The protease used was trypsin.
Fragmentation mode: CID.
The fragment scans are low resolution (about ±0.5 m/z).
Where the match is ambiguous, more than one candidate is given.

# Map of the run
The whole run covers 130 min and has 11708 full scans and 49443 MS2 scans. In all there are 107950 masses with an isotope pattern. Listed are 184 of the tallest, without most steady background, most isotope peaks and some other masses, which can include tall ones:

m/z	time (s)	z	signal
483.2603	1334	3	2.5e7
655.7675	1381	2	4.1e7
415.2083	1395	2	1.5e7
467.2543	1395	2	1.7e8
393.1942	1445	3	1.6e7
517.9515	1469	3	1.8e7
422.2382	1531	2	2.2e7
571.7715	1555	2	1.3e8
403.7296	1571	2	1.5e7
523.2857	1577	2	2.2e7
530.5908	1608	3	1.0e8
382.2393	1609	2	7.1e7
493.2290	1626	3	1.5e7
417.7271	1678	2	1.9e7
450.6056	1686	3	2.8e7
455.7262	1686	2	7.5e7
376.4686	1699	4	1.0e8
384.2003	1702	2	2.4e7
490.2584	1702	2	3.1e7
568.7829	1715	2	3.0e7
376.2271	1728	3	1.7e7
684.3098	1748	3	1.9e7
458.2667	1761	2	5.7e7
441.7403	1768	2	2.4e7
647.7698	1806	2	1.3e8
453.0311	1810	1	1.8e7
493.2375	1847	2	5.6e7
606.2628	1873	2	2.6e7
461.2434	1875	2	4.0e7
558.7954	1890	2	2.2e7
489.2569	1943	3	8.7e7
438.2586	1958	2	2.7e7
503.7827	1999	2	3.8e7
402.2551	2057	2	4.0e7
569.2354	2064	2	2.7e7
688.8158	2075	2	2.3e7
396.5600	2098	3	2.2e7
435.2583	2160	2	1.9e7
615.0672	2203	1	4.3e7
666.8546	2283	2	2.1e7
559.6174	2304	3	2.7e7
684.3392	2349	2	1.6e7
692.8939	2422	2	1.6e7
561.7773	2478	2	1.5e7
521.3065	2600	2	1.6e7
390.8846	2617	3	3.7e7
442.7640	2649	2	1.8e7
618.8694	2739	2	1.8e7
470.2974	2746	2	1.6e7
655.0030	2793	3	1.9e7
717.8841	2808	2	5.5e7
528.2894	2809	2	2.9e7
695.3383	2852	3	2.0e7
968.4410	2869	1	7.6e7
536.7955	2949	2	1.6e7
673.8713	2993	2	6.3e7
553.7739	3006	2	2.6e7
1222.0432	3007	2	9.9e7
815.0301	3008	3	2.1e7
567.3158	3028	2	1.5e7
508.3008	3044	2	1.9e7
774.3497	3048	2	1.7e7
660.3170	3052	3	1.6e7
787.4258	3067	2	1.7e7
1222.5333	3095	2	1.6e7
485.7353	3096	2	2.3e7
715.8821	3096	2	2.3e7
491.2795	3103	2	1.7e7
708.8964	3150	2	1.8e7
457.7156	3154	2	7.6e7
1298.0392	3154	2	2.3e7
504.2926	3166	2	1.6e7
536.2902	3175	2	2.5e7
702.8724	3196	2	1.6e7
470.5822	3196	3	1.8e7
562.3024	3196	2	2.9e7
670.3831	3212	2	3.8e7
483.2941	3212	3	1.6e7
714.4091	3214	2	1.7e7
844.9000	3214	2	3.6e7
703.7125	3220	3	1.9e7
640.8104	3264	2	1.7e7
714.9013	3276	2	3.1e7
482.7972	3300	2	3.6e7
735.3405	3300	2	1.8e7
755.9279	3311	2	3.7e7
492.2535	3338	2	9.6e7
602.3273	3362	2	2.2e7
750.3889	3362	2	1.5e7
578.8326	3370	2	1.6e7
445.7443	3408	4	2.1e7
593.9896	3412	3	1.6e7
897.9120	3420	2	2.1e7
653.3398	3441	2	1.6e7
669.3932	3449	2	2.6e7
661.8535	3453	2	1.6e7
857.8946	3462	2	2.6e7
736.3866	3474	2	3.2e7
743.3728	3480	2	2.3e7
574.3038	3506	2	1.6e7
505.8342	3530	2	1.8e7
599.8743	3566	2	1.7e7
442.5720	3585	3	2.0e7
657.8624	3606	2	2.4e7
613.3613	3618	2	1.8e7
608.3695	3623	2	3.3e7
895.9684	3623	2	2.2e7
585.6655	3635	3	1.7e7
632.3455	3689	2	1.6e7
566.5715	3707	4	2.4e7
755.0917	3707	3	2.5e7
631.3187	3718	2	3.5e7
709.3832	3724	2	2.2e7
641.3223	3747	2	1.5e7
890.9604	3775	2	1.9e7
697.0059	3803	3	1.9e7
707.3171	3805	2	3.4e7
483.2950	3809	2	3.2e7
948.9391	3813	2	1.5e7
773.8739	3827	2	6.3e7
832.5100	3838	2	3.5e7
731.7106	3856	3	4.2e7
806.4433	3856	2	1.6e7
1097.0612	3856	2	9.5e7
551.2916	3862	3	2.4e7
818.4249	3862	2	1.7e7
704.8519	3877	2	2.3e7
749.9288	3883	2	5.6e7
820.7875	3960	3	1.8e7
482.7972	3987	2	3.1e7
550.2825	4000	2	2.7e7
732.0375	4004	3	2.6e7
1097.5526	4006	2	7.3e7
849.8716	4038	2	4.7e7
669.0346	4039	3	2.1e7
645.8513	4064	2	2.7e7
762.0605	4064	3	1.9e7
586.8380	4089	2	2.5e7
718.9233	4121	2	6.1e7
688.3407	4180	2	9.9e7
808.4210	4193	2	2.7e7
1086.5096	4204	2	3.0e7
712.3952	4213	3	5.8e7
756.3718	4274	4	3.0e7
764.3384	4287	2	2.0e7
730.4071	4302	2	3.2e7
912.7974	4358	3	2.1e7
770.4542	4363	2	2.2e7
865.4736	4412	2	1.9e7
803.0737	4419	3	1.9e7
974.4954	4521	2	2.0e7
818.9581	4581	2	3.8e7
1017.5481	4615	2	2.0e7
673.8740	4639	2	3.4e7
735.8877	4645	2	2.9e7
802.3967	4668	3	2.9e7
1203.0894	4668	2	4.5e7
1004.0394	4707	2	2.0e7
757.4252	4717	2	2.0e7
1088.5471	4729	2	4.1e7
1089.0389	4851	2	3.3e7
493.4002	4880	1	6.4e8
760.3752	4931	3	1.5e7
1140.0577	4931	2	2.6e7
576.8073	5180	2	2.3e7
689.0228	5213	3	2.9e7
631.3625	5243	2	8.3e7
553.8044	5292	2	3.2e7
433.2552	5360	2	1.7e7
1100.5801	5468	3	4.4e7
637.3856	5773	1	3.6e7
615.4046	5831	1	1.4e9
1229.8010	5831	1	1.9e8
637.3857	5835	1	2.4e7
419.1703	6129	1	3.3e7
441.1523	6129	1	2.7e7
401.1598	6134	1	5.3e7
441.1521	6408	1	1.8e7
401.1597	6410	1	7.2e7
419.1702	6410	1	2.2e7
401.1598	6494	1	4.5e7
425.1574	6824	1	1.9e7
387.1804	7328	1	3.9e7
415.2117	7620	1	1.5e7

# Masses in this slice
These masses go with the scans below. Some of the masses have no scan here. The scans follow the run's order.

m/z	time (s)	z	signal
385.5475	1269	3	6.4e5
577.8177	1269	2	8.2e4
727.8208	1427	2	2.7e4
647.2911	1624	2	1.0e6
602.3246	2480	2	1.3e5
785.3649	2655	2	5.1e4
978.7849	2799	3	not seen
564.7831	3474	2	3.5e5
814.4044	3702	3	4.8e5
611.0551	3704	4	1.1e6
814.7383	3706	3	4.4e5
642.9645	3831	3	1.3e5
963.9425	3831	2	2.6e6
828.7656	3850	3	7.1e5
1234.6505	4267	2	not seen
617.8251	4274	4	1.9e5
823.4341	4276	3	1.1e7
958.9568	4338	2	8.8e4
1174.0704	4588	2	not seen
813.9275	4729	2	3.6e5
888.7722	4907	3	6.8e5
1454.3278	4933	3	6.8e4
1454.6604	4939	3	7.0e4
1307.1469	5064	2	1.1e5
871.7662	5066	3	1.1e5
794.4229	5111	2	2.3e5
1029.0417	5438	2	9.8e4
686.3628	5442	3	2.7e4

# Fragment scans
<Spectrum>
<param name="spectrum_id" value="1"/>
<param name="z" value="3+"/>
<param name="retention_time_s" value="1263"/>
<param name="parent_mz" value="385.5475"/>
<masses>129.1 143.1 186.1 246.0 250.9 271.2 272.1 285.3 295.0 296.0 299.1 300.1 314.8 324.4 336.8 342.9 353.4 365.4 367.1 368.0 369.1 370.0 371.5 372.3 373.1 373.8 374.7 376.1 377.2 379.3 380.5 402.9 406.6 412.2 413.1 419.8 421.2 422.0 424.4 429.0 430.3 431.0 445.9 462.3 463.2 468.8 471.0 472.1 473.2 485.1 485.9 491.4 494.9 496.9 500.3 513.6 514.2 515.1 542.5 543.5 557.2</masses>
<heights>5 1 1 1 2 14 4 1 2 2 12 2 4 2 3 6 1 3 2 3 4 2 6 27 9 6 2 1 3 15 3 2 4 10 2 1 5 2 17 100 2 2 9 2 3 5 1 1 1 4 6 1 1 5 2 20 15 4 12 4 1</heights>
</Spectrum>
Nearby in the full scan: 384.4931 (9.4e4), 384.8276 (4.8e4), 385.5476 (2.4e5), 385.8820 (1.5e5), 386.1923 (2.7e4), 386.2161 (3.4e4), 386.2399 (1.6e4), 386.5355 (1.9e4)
Interpreted peaks: b2 (129.1), y2-H2O or a4 (271.2), b4 (299.1), y6++ (314.8), y7++ (372.3), b5 (412.2), b5 isotope (413.1), y8++ (429.0), y5 (500.3), y10++ (513.6), y11++ (542.5)
Hits:
* AGGLLDKPGGNR, confident

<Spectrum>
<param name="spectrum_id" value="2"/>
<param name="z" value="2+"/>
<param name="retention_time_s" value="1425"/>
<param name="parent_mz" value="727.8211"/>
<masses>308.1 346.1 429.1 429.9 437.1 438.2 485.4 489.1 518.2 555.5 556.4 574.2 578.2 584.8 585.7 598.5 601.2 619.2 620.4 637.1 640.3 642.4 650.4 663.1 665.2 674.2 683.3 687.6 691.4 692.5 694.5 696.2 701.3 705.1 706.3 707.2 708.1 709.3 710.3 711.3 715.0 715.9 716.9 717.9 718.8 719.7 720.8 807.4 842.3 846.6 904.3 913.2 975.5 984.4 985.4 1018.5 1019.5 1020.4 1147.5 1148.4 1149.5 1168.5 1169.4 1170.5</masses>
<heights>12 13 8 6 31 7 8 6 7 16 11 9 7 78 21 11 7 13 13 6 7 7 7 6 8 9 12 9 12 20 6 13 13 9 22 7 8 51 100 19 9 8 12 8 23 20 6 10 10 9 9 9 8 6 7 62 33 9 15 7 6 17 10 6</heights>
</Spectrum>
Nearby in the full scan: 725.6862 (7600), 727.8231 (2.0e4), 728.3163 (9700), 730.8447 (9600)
Interpreted peaks: b2 (308.1), b3 (437.1), b3 isotope (438.2), y4 (518.2), y10++ (574.2), y5 (619.2), y6 (706.3), y6 isotope (707.2), parent-H2O++ (718.8), y7 (807.4), y8-NH3 (904.3), y9 (1018.5), y9 isotope (1019.5), y10 (1147.5), y10 isotope (1148.4)
Hits:
* FC[Carbamidomethyl]EPNTSTNQTR, confident

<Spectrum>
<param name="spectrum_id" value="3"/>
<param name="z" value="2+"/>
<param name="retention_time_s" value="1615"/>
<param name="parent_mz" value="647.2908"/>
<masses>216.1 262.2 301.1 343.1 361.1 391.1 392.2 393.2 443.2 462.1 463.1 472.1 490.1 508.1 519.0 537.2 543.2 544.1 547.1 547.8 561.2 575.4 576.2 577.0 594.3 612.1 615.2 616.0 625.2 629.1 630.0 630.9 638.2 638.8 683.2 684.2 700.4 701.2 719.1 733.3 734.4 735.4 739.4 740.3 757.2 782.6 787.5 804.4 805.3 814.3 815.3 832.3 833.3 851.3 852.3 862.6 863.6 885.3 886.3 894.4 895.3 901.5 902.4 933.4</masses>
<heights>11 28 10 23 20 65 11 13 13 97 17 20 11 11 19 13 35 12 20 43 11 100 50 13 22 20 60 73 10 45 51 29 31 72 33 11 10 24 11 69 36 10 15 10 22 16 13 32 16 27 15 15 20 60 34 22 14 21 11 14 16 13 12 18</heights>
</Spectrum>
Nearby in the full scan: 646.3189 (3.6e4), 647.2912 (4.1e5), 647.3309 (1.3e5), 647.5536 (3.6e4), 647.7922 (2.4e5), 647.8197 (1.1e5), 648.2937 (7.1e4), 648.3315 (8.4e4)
Interpreted peaks: y2 (262.2), b3-H2O (343.1), b3 (361.1), y3 (391.1), y3 isotope (392.2), y4 (462.1), y4 isotope (463.1), b4-H2O (472.1), b4 (490.1), b5-H2O (543.2), b5-H2O isotope (544.1), b5 (561.2), y5 (575.4), y5 isotope (576.2), parent-H2O++ (638.2), b7-H2O (701.2), b7 (719.1), y7 (733.3), y7 isotope (734.4), y8 (804.4), y8 isotope (805.3), b8-H2O (814.3), b8-H2O isotope (815.3), b8 (832.3), b9-H2O (885.3), b9-H2O isotope (886.3), y9 (933.4)
Hits:
* EAC[Carbamidomethyl]EASALAESR, confident

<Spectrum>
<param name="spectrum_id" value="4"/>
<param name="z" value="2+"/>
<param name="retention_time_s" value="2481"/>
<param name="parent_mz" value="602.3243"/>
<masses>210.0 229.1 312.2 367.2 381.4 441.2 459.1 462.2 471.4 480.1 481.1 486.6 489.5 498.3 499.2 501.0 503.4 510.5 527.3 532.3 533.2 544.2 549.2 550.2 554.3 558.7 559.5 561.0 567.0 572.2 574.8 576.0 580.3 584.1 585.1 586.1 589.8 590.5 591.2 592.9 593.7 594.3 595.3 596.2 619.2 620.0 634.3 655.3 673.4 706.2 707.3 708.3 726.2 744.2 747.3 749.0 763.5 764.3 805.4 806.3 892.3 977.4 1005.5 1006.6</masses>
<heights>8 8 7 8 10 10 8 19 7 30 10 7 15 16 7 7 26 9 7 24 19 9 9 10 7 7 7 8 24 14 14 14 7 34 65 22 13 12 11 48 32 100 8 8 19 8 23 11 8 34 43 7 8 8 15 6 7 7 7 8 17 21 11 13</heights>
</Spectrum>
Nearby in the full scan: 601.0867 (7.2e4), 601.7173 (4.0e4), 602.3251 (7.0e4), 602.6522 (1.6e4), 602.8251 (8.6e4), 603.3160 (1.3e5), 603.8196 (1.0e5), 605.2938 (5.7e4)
Interpreted peaks: b3 (312.2), b5 (498.3), b5 isotope (499.2), y9++ (503.4), y4 (532.3), parent-H2O++ (592.9), parent-NH3++ (594.3), y5 (619.2), y5 isotope (620.0), y6 (706.2), y7 (805.4), y8 (892.3), y9 (1005.5)
Hits:
* VVLSVSSPEMR, confident

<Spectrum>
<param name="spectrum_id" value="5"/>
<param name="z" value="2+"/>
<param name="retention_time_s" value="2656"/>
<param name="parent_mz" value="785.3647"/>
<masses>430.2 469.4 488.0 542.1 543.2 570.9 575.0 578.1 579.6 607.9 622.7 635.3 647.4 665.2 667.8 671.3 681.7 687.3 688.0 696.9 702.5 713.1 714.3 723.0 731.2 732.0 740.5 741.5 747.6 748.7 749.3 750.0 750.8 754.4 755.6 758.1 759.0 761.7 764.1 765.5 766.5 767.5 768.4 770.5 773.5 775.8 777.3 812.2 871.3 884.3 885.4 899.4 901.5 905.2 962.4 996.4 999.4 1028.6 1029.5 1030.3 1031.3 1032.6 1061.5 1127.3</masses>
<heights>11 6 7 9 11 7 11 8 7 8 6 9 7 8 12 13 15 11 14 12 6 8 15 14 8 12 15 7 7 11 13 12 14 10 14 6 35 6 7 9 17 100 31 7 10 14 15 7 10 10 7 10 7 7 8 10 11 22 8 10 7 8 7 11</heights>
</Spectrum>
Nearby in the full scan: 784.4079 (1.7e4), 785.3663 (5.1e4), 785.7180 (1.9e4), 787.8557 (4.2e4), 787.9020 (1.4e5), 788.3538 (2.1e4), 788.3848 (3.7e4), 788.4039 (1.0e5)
Interpreted peaks: b6 (542.1), y6-H2O (647.4), y6 (665.2), b7 (671.3), y8 (899.4), y9 (1028.6), y9 isotope (1029.5)
Hits:
* GAEGQVESFSC[Carbamidomethyl]SLAK, possible

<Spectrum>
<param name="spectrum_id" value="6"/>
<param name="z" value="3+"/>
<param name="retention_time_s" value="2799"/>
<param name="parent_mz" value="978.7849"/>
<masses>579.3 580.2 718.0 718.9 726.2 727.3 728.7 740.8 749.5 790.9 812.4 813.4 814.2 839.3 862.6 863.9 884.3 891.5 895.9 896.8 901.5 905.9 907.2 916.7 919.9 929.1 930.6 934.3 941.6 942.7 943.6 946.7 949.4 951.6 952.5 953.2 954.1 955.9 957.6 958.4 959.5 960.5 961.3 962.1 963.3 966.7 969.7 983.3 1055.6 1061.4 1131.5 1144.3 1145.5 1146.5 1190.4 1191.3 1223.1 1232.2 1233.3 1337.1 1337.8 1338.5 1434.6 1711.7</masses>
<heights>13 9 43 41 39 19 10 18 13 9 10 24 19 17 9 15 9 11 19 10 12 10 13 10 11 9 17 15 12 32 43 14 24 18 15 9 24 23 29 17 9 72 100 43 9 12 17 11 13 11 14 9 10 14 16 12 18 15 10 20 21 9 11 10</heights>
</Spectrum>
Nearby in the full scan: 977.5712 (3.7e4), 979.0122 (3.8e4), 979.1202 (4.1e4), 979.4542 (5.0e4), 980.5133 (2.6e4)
Interpreted peaks: y7 (726.2), y7 isotope (727.3), y8 (813.4), b18++ (839.3), b19++ (895.9), b22++ (1061.4), b12 (1131.5), y25++ (1223.1), b28-H2O++ (1337.1)
Hits:
* VESSSPEGN[Deamidated]GSVTSTAEGIDESSPQGSIPK, possible

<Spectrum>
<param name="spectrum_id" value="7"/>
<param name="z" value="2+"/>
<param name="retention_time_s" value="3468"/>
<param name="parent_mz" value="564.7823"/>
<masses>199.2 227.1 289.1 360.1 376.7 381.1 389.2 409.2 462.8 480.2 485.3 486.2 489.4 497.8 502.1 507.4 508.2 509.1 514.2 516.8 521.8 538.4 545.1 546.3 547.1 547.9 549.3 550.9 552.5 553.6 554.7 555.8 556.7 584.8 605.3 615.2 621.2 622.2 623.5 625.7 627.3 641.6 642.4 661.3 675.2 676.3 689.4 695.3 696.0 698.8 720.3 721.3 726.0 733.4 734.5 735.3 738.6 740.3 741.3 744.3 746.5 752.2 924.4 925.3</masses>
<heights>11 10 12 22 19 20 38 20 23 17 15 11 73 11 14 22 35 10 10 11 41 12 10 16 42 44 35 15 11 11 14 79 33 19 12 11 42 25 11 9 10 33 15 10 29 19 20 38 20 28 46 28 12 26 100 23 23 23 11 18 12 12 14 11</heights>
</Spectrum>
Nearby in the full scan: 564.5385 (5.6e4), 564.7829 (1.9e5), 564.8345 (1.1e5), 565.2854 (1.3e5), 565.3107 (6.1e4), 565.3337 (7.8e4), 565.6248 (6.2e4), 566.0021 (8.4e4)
Interpreted peaks: y2 (289.1), y3 (360.1), a4 (381.1), b4 (409.2), y8++ (462.8), b5 (508.2), b5 isotope (509.1), parent-H2O++ (555.8), y5 (621.2), y6 (720.3), y6 isotope (721.3), y8 (924.4)
Hits:
* GFGFVNFANR, confident

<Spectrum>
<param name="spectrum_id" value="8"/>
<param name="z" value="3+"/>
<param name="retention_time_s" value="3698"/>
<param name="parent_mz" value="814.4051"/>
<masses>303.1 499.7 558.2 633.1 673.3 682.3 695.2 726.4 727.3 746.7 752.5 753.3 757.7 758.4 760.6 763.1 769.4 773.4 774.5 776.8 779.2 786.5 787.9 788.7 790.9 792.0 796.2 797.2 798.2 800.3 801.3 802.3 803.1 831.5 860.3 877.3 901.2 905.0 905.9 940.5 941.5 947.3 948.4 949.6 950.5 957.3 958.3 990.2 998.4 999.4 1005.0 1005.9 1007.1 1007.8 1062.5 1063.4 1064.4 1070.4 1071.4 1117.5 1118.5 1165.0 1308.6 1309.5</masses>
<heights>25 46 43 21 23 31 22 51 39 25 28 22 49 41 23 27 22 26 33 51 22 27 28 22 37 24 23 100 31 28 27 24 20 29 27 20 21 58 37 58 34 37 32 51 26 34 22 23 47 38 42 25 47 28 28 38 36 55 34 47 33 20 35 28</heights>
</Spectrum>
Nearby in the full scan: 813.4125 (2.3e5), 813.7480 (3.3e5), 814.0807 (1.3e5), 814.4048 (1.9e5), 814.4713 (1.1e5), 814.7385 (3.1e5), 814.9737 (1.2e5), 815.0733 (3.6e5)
Interpreted peaks: y2 (303.1), y5 (558.2), b6 (633.1), y6 (673.3), y19+++ (757.7), y7-NH3 (769.4), y13++ (774.5), y20+++ (776.8), y7 (786.5), y14++ (831.5), b8-NH3 (877.3), y15++ (905.0), y16++ (940.5), y9 (998.4), y9 isotope (999.4), y17++ (1005.0), y18++ (1062.5), b19++ (1070.4), y20++ (1165.0)
Hits:
* LGFDEAFNYKEEPDLDAALKR, confident

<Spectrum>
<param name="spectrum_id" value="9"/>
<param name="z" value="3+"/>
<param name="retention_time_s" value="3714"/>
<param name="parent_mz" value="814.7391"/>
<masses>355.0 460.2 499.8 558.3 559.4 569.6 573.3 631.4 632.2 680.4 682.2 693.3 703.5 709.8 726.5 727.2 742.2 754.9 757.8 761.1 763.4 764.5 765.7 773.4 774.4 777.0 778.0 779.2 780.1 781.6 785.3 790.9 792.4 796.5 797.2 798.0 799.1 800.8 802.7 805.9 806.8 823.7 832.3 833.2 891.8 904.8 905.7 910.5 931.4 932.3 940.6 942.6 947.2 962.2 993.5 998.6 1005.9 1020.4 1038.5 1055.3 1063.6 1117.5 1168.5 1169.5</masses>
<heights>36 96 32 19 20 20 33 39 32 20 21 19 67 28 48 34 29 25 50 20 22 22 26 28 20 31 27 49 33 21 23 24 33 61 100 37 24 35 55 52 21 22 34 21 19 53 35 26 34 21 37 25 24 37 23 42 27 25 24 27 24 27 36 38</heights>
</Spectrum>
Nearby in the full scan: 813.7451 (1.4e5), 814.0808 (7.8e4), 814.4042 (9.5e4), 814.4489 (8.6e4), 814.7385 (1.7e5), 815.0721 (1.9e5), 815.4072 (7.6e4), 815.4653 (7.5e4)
Interpreted peaks: y5 (558.3), y12++ (693.3), y19+++ (757.8), y20+++ (777.0), y15++ (904.8), y16++ (940.6), b16++ (942.6), y9 (998.6)
Hits:
* LGFDEAFNYKEEPDLDAALKR at M+1, probable

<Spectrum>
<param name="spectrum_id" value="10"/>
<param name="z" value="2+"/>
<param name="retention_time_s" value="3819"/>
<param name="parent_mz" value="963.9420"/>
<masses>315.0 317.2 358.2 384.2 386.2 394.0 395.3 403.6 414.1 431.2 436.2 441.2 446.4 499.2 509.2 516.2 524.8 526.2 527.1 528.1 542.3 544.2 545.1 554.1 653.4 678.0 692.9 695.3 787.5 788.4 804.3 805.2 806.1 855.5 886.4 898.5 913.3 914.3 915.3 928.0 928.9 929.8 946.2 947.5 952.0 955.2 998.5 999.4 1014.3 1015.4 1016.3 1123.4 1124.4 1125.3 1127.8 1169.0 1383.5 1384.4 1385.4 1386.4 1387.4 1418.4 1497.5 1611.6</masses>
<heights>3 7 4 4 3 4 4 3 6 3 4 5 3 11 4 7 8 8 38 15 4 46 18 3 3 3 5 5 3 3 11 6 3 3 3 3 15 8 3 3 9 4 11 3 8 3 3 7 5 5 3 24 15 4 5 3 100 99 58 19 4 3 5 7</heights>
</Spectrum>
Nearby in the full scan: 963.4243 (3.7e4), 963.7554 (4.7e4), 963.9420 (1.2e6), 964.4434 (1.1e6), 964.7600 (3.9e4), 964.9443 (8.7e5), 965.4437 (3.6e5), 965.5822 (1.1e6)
Interpreted peaks: b3 (317.2), y3 (394.0), b4-NH3 (414.1), b4 (431.2), y4 (509.2), a5 (516.2), b5-H2O (526.2), b5-NH3 (527.1), b5-NH3 isotope (528.1), b5 (544.2), b5 isotope (545.1), y6 (695.3), b7 (804.3), b7 isotope (805.2), y15++ (855.5), y8 (913.3), y8 isotope (914.3), b9 (1014.3), y10 (1123.4), y10 isotope (1124.4), y12 (1383.5), y12 isotope (1384.4)
Hits:
* C[Carbamidomethyl]GVNIPYPISMSVDC[Carbamidomethyl]SK, confident

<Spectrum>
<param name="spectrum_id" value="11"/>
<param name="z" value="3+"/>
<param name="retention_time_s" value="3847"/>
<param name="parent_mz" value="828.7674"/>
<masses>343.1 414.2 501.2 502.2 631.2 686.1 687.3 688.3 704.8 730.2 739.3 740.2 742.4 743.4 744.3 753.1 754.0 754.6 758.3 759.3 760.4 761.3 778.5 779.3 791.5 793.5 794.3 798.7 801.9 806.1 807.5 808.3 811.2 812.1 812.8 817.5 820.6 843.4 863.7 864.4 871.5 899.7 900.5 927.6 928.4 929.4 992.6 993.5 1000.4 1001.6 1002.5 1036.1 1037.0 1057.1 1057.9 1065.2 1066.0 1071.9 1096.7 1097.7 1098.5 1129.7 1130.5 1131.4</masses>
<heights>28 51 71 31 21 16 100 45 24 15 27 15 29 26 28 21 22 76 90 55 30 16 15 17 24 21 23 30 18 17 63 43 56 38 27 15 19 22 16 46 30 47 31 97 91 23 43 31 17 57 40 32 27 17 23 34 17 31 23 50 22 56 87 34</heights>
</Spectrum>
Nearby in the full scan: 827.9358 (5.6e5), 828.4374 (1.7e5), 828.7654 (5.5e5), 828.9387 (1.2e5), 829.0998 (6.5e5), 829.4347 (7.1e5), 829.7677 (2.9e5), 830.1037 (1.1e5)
Interpreted peaks: y3 (343.1), y4 (414.2), y5 (501.2), y5 isotope (502.2), b5 (631.2), y6 (687.3), y6 isotope (688.3), y7 (758.3), y7 isotope (759.3), y14++ (779.3), b14++ (807.5), b15++ (864.4), y8 (871.5), b16++ (899.7), y17++ (927.6), b17++ (992.6), y9 (1000.4), b18++ (1036.1), y19++ (1065.2), b19++ (1071.9), y20++ (1129.7)
Hits:
* ILEQM[Oxidation]PISALEKDEIAWSAPAR, confident

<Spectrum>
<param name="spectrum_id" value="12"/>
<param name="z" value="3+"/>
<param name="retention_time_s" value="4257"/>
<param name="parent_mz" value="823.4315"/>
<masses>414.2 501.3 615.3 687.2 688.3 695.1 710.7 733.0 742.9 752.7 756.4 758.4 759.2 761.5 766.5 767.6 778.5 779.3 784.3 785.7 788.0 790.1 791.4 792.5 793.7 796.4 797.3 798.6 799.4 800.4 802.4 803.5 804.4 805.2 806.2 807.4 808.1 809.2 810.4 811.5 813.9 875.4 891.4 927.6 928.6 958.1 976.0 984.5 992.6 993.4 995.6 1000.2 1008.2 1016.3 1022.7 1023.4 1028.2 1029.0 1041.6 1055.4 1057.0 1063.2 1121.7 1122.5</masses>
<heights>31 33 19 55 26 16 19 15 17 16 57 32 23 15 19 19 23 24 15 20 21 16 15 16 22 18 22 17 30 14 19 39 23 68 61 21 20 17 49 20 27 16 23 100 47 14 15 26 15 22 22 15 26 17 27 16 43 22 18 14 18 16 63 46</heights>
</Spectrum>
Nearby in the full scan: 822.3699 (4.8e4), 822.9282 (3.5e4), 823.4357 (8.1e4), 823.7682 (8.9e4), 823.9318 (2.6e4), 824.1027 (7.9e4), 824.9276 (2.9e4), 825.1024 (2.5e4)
Relative to scan 11, this peptide measures about 16.01 Da lighter. The peaks in common include scan 11's y4, y5, y6, y7 and y17++. Moved by the same mass, divided by the ion's charge: scan 11's b5 to 615.3, b14++ to 799.4, b16++ to 891.4, b18++ to 1028.2, y19++ to 1057.0.
Interpreted peaks: y4 (414.2), y5 (501.3), b5 (615.3), y6 (687.2), y6 isotope (688.3), y7 (758.4), b14++ (799.4), b16++ (891.4), y17++ (927.6), b18++ (1028.2), y19++ (1057.0), y20++ (1121.7)
Hits:
* ILEQMPISALEKDEIAWSAPAR, confident

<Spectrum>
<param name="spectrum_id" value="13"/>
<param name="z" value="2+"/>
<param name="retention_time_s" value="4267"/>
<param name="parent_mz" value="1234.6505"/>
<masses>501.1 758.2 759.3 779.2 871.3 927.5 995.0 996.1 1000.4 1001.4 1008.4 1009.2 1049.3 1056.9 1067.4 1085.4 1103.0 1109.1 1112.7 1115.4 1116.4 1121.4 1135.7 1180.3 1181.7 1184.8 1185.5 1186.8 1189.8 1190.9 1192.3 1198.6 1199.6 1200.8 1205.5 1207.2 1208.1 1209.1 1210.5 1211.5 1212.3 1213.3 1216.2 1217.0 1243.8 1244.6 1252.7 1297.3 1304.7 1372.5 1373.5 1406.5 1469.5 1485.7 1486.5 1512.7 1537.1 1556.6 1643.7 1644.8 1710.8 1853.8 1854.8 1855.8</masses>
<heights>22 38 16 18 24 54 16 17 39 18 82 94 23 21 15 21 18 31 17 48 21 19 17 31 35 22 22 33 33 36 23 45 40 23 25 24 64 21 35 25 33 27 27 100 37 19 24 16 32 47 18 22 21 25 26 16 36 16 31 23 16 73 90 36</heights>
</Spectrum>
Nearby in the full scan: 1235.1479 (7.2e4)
Same neutral mass as scan 12, at another charge and at about the same time. The peaks in common include scan 12's y5, y7, y17++, y19++ and y20++.
Interpreted peaks: y5 (501.1), y7 (758.2), y7 isotope (759.3), y14++ (779.2), y8 (871.3), y17++ (927.5), y9 (1000.4), y9 isotope (1001.4), y19++ (1056.9), y10 (1115.4), y10 isotope (1116.4), y20++ (1121.4), y12 (1372.5), y12 isotope (1373.5), y13 (1485.7), y13 isotope (1486.5), y14 (1556.6), y15 (1643.7), y15 isotope (1644.8), b15 (1710.8), y17 (1853.8), y17 isotope (1854.8)
Hits:
* ILEQMPISALEKDEIAWSAPAR, confident

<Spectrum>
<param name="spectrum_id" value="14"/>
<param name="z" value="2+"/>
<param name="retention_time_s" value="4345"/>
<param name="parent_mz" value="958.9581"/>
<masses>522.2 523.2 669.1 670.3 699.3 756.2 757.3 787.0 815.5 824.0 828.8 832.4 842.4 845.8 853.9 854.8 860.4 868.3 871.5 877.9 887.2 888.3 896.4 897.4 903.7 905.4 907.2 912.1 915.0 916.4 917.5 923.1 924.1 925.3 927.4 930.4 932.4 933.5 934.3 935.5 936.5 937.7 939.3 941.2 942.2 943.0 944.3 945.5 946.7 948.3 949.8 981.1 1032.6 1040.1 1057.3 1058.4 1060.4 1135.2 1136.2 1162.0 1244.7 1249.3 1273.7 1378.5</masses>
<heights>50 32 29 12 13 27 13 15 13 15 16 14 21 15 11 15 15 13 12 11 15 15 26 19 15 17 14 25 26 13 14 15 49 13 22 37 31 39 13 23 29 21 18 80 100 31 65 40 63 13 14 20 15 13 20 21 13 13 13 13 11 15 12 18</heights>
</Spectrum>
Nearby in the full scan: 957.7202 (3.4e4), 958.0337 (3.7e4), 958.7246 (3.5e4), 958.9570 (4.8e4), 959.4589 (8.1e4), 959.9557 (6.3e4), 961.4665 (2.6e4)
Interpreted peaks: y4 (522.2), y5 (669.1), y5 isotope (670.3), y6 (756.2), y6 isotope (757.3), b9 (860.4), y7 (887.2), y8 (944.3), y8 isotope (945.5), parent-H2O++ (949.8), y9 (1057.3)
Hits:
* ASDLDTASVLGMSFPSYR, probable

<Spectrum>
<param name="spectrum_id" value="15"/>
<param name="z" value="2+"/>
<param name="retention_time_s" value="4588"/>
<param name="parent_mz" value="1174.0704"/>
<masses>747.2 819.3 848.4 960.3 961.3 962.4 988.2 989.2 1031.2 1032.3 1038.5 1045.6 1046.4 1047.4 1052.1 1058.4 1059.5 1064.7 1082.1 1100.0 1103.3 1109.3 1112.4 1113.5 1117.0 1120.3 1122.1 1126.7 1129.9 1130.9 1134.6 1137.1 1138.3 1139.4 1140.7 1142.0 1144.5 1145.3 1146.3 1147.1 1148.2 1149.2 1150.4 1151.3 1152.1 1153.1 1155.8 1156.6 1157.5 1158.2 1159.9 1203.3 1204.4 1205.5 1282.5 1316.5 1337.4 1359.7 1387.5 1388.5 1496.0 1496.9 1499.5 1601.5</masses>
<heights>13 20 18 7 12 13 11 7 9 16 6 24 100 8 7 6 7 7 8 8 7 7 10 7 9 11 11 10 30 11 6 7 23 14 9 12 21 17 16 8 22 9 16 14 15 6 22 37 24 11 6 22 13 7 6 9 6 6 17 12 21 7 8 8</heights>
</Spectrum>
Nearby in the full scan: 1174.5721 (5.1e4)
Interpreted peaks: y7 (747.2), y8 (848.4), b9 (960.3), y9 (961.3), b10 (1031.2), y19++ (1032.3), b11 (1144.5), b11 isotope (1145.3), y11 (1203.3), y11 isotope (1204.4), y12 (1316.5), y13 (1387.5), y13 isotope (1388.5), b14 (1499.5)
Hits:
* VLAMESEAEALNQLTGDELEGK, probable

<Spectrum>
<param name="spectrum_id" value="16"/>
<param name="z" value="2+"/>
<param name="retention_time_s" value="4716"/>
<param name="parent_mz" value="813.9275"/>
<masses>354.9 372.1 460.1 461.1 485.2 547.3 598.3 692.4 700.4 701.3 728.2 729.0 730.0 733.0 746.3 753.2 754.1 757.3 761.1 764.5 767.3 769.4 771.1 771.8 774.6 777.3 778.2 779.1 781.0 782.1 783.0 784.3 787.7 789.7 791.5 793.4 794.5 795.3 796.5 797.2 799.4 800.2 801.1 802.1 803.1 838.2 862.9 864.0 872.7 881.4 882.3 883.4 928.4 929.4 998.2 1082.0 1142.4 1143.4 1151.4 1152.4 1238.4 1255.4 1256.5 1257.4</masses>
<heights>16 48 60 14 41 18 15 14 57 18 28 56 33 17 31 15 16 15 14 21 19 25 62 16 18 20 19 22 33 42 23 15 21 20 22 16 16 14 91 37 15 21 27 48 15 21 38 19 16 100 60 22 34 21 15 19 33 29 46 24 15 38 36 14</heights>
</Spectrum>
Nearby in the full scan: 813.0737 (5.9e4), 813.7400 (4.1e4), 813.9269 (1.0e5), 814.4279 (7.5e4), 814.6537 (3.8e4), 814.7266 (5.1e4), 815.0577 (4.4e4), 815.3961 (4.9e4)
Interpreted peaks: y3 (372.1), y4 (485.2), y5 (598.3), y12++ (692.4), b7-H2O (728.2), b7 (746.3), y6-NH3 (767.3), y7 (881.4), y7 isotope (882.3), b10 (1142.4), b10 isotope (1143.4), b11-NH3 (1238.4), b11 (1255.4), b11 isotope (1256.5)
Hits:
* GWMNSGLPWILPQK, probable

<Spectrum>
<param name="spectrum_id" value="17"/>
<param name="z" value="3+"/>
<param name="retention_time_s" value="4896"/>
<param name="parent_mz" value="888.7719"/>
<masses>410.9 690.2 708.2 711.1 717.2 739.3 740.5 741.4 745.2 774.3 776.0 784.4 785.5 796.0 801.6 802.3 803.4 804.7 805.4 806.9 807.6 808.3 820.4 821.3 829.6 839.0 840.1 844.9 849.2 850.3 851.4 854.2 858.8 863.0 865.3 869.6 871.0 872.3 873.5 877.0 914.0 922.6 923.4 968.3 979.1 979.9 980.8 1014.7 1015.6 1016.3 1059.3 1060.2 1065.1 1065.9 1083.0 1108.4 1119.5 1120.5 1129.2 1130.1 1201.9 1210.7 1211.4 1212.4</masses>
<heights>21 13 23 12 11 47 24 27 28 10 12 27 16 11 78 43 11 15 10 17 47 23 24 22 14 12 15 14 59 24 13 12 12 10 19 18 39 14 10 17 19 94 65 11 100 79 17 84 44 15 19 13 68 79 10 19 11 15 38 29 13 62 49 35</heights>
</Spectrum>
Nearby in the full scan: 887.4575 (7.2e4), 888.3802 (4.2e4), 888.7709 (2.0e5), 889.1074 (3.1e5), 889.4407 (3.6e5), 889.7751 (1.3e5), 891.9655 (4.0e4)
Interpreted peaks: b6 (708.2), y14++ (784.4), y21+++ (807.6), y15++ (849.2), b15++ (858.8), y16++ (922.6), b8 (968.3), y17++ (979.1), y18++ (1014.7), y19++ (1065.1), y20++ (1129.2), y21++ (1210.7)
Hits:
* LMYQTALFESGFVLDDPKDFATR, probable

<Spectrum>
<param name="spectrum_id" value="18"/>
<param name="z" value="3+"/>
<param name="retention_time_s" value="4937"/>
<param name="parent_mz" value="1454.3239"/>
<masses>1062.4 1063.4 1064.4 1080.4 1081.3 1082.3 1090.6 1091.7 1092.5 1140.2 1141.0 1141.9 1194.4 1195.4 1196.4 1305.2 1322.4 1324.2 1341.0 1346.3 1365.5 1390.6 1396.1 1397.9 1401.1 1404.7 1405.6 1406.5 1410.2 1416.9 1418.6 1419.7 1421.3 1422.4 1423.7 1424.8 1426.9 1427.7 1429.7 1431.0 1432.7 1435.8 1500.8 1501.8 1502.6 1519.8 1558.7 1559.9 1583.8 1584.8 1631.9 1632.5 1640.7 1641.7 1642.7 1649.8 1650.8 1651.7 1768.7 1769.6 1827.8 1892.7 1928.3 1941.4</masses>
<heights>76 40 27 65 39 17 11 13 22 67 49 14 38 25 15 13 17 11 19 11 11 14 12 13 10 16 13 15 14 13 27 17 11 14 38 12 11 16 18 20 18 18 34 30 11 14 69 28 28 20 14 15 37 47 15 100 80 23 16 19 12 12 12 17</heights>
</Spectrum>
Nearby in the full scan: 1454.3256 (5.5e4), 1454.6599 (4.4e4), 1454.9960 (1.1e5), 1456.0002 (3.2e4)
Interpreted peaks: b11 (1062.4), b11 isotope (1063.4), y9 (1080.4), y9 isotope (1081.3), y10 (1194.4), y10 isotope (1195.4), y11 (1322.4), b24++ (1341.0), b25++ (1404.7), y23++ or a14 (1406.5), b27++ (1519.8), b28++ (1583.8), b29-H2O++ (1631.9), b29++ (1640.7), y27++ (1649.8), y32++ or b33++ (1892.7)
Hits:
* TLHGAPAEEGVPQFDTQQYYSTMQQVMQNPQFMAMAER at M+1, probable

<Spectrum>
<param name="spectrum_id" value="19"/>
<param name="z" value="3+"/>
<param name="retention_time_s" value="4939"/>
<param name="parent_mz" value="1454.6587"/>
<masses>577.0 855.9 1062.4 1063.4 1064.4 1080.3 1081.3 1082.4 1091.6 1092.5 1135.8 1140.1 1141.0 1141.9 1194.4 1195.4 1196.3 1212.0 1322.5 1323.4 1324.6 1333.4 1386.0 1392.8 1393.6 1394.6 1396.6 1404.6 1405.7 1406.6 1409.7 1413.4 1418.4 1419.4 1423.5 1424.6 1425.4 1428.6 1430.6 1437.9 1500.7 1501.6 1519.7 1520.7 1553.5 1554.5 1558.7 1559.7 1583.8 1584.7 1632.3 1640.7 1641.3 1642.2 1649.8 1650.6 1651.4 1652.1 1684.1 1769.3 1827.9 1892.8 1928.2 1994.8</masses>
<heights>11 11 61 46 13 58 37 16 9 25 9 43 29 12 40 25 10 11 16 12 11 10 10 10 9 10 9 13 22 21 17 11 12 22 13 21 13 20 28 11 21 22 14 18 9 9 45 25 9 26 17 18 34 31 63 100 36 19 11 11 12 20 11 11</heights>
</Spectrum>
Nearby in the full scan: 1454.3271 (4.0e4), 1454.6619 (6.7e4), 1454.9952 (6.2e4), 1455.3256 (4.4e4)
Interpreted peaks: y5 or b6 (577.0), b11 (1062.4), b11 isotope (1063.4), y9 (1080.3), y9 isotope (1081.3), y10 (1194.4), y10 isotope (1195.4), y11 (1322.5), y11 isotope (1323.4), b25++ (1404.6), b27++ (1519.7), b28++ (1583.8), b29++ or y27-H2O++ (1640.7), y27++ (1649.8), b16 (1650.6), b33++ or y32++ (1892.8), b34++ (1928.2)
Hits:
* TLHGAPAEEGVPQFDTQQYYSTMQQVMQNPQFMAMAER at M+2, probable

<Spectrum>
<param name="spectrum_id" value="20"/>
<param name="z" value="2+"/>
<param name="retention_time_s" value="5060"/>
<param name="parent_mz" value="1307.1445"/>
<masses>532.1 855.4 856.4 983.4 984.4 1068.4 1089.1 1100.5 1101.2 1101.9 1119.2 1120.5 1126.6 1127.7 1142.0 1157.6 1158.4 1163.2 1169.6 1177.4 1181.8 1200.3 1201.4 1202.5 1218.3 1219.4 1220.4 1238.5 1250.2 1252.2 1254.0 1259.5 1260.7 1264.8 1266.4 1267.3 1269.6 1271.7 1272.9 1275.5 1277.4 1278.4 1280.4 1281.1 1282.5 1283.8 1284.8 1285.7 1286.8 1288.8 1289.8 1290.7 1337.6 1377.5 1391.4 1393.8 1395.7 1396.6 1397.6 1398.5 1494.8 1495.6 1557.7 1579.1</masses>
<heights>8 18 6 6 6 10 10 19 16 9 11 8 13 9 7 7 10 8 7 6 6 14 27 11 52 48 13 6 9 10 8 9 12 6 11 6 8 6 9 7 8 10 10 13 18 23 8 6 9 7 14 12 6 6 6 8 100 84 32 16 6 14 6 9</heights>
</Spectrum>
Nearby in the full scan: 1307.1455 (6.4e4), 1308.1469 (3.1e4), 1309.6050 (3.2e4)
Interpreted peaks: y5 (532.1), y8 (855.4), y8 isotope (856.4), y9 (983.4), b10-H2O (1101.2), b10 (1119.2), y11 (1169.6), b11-H2O (1200.3), b11-NH3 (1201.4), b11-NH3 isotope (1202.5), b11 (1218.3), b11 isotope (1219.4), y13-H2O (1377.5), y13 (1395.7), y13 isotope (1396.6), y14 (1494.8)
Hits:
* DAEWINDFGAVPESVQPLLSPNSK, probable

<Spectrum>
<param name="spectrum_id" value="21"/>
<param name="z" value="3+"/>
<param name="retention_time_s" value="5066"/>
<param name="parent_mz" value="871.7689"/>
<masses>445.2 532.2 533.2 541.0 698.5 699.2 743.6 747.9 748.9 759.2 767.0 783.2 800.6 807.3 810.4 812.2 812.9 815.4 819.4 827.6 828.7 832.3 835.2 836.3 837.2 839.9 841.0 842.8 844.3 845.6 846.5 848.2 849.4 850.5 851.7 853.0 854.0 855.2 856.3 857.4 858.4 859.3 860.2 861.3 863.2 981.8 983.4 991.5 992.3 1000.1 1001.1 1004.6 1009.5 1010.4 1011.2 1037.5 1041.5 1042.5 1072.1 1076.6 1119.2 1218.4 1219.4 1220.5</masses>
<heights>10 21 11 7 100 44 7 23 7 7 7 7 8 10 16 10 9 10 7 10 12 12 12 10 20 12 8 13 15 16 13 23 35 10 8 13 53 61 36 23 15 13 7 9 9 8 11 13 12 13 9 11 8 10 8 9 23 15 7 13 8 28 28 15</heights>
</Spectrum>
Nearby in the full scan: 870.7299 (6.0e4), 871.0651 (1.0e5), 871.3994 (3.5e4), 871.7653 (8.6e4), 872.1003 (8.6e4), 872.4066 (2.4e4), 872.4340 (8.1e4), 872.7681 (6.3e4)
The same neutral mass as scan 20, in a different charge state and at about the same time. Shared peaks include scan 20's b11, y5, y8 and y9.
Interpreted peaks: y4 (445.2), y5 (532.2), y13++ (698.5), y14++ (747.9), y16++ (812.2), b7 (844.3), y8 (855.2), y8 isotope (856.3), y9 (983.4), y19++ (1000.1), b19++ (1041.5), b11 (1218.4)
Hits:
* DAEWINDFGAVPESVQPLLSPNSK, probable

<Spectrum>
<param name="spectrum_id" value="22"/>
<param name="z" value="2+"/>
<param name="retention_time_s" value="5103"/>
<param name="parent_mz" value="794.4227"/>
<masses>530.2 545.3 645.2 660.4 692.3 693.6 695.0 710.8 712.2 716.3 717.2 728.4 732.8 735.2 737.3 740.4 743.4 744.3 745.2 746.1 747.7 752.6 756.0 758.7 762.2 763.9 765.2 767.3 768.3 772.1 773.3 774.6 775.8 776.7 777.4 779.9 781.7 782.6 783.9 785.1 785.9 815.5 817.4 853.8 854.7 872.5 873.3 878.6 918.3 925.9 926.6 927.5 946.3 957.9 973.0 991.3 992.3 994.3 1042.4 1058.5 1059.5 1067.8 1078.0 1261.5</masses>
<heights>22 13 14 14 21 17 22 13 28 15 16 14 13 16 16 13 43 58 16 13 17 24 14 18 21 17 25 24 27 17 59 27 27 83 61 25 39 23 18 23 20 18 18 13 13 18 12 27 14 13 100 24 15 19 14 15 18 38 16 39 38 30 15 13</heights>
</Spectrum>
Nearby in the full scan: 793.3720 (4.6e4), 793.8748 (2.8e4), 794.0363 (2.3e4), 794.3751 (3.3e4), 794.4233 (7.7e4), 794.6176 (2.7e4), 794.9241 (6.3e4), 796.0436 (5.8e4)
Interpreted peaks: b5 (530.2), y4 (545.3), b6 (645.2), y5 (660.4), b7 (716.3), y6 (773.3), b8 (815.5), y7 (872.5), y7 isotope (873.3), y9 (1058.5)
Hits:
* NSTNIDAVIDWLVK, confident

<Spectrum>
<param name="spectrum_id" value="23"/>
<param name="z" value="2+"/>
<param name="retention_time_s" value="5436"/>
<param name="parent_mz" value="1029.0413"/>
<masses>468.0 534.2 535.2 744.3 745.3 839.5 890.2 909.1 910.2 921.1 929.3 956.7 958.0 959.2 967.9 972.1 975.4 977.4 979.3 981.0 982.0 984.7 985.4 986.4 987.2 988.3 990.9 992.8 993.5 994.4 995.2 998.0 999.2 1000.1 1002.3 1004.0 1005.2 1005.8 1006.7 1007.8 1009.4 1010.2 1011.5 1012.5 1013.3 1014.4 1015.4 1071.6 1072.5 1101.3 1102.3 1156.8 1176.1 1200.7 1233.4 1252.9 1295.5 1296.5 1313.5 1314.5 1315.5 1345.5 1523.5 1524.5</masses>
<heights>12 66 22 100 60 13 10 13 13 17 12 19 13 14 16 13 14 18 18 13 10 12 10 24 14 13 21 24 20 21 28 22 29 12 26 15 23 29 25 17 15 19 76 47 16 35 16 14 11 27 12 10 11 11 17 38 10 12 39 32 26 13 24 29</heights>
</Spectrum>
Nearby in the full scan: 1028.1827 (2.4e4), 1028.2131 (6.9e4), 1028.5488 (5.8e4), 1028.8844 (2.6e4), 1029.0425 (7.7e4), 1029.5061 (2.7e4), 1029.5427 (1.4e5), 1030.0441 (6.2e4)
Interpreted peaks: b5-H2O (468.0), y4 (534.2), y4 isotope (535.2), y6 (744.3), y6 isotope (745.3), y8 (929.3), y9 (986.4), y9 isotope (987.2), b10 (1071.6), b10 isotope (1072.5), y10 (1101.3), y10 isotope (1102.3), b13-H2O (1295.5), b13-NH3 (1296.5), b13 (1313.5), b13 isotope (1314.5), y12 (1345.5), b15 (1523.5)
Hits:
* ISLGDILLMDGGQPLPFDR, probable

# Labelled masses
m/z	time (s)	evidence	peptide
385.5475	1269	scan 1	AGGLLDKPGGNR
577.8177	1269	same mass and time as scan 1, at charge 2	AGGLLDKPGGNR
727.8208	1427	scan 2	FC[Carbamidomethyl]EPNTSTNQTR
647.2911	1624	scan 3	EAC[Carbamidomethyl]EASALAESR
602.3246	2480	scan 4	VVLSVSSPEMR
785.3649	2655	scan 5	GAEGQVESFSC[Carbamidomethyl]SLAK (uncertain)
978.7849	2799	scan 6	VESSSPEGN[Deamidated]GSVTSTAEGIDESSPQGSIPK (only a guess)
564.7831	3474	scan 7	GFGFVNFANR
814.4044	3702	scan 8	LGFDEAFNYKEEPDLDAALKR
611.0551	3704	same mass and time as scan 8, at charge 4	LGFDEAFNYKEEPDLDAALKR
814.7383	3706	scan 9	LGFDEAFNYKEEPDLDAALKR at M+1
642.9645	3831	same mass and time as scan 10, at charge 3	C[Carbamidomethyl]GVNIPYPISMSVDC[Carbamidomethyl]SK
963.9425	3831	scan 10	C[Carbamidomethyl]GVNIPYPISMSVDC[Carbamidomethyl]SK
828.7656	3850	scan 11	ILEQM[Oxidation]PISALEKDEIAWSAPAR
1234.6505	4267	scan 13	ILEQMPISALEKDEIAWSAPAR
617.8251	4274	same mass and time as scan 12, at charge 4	ILEQMPISALEKDEIAWSAPAR
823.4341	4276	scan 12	ILEQMPISALEKDEIAWSAPAR
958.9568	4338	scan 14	ASDLDTASVLGMSFPSYR
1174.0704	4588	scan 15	VLAMESEAEALNQLTGDELEGK
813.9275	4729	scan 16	GWMNSGLPWILPQK
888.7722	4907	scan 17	LMYQTALFESGFVLDDPKDFATR
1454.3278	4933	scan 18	TLHGAPAEEGVPQFDTQQYYSTMQQVMQNPQFMAMAER at M+1
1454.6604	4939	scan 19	TLHGAPAEEGVPQFDTQQYYSTMQQVMQNPQFMAMAER at M+2
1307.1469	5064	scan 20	DAEWINDFGAVPESVQPLLSPNSK
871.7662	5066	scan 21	DAEWINDFGAVPESVQPLLSPNSK
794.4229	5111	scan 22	NSTNIDAVIDWLVK
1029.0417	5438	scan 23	ISLGDILLMDGGQPLPFDR
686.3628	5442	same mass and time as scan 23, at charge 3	ISLGDILLMDGGQPLPFDR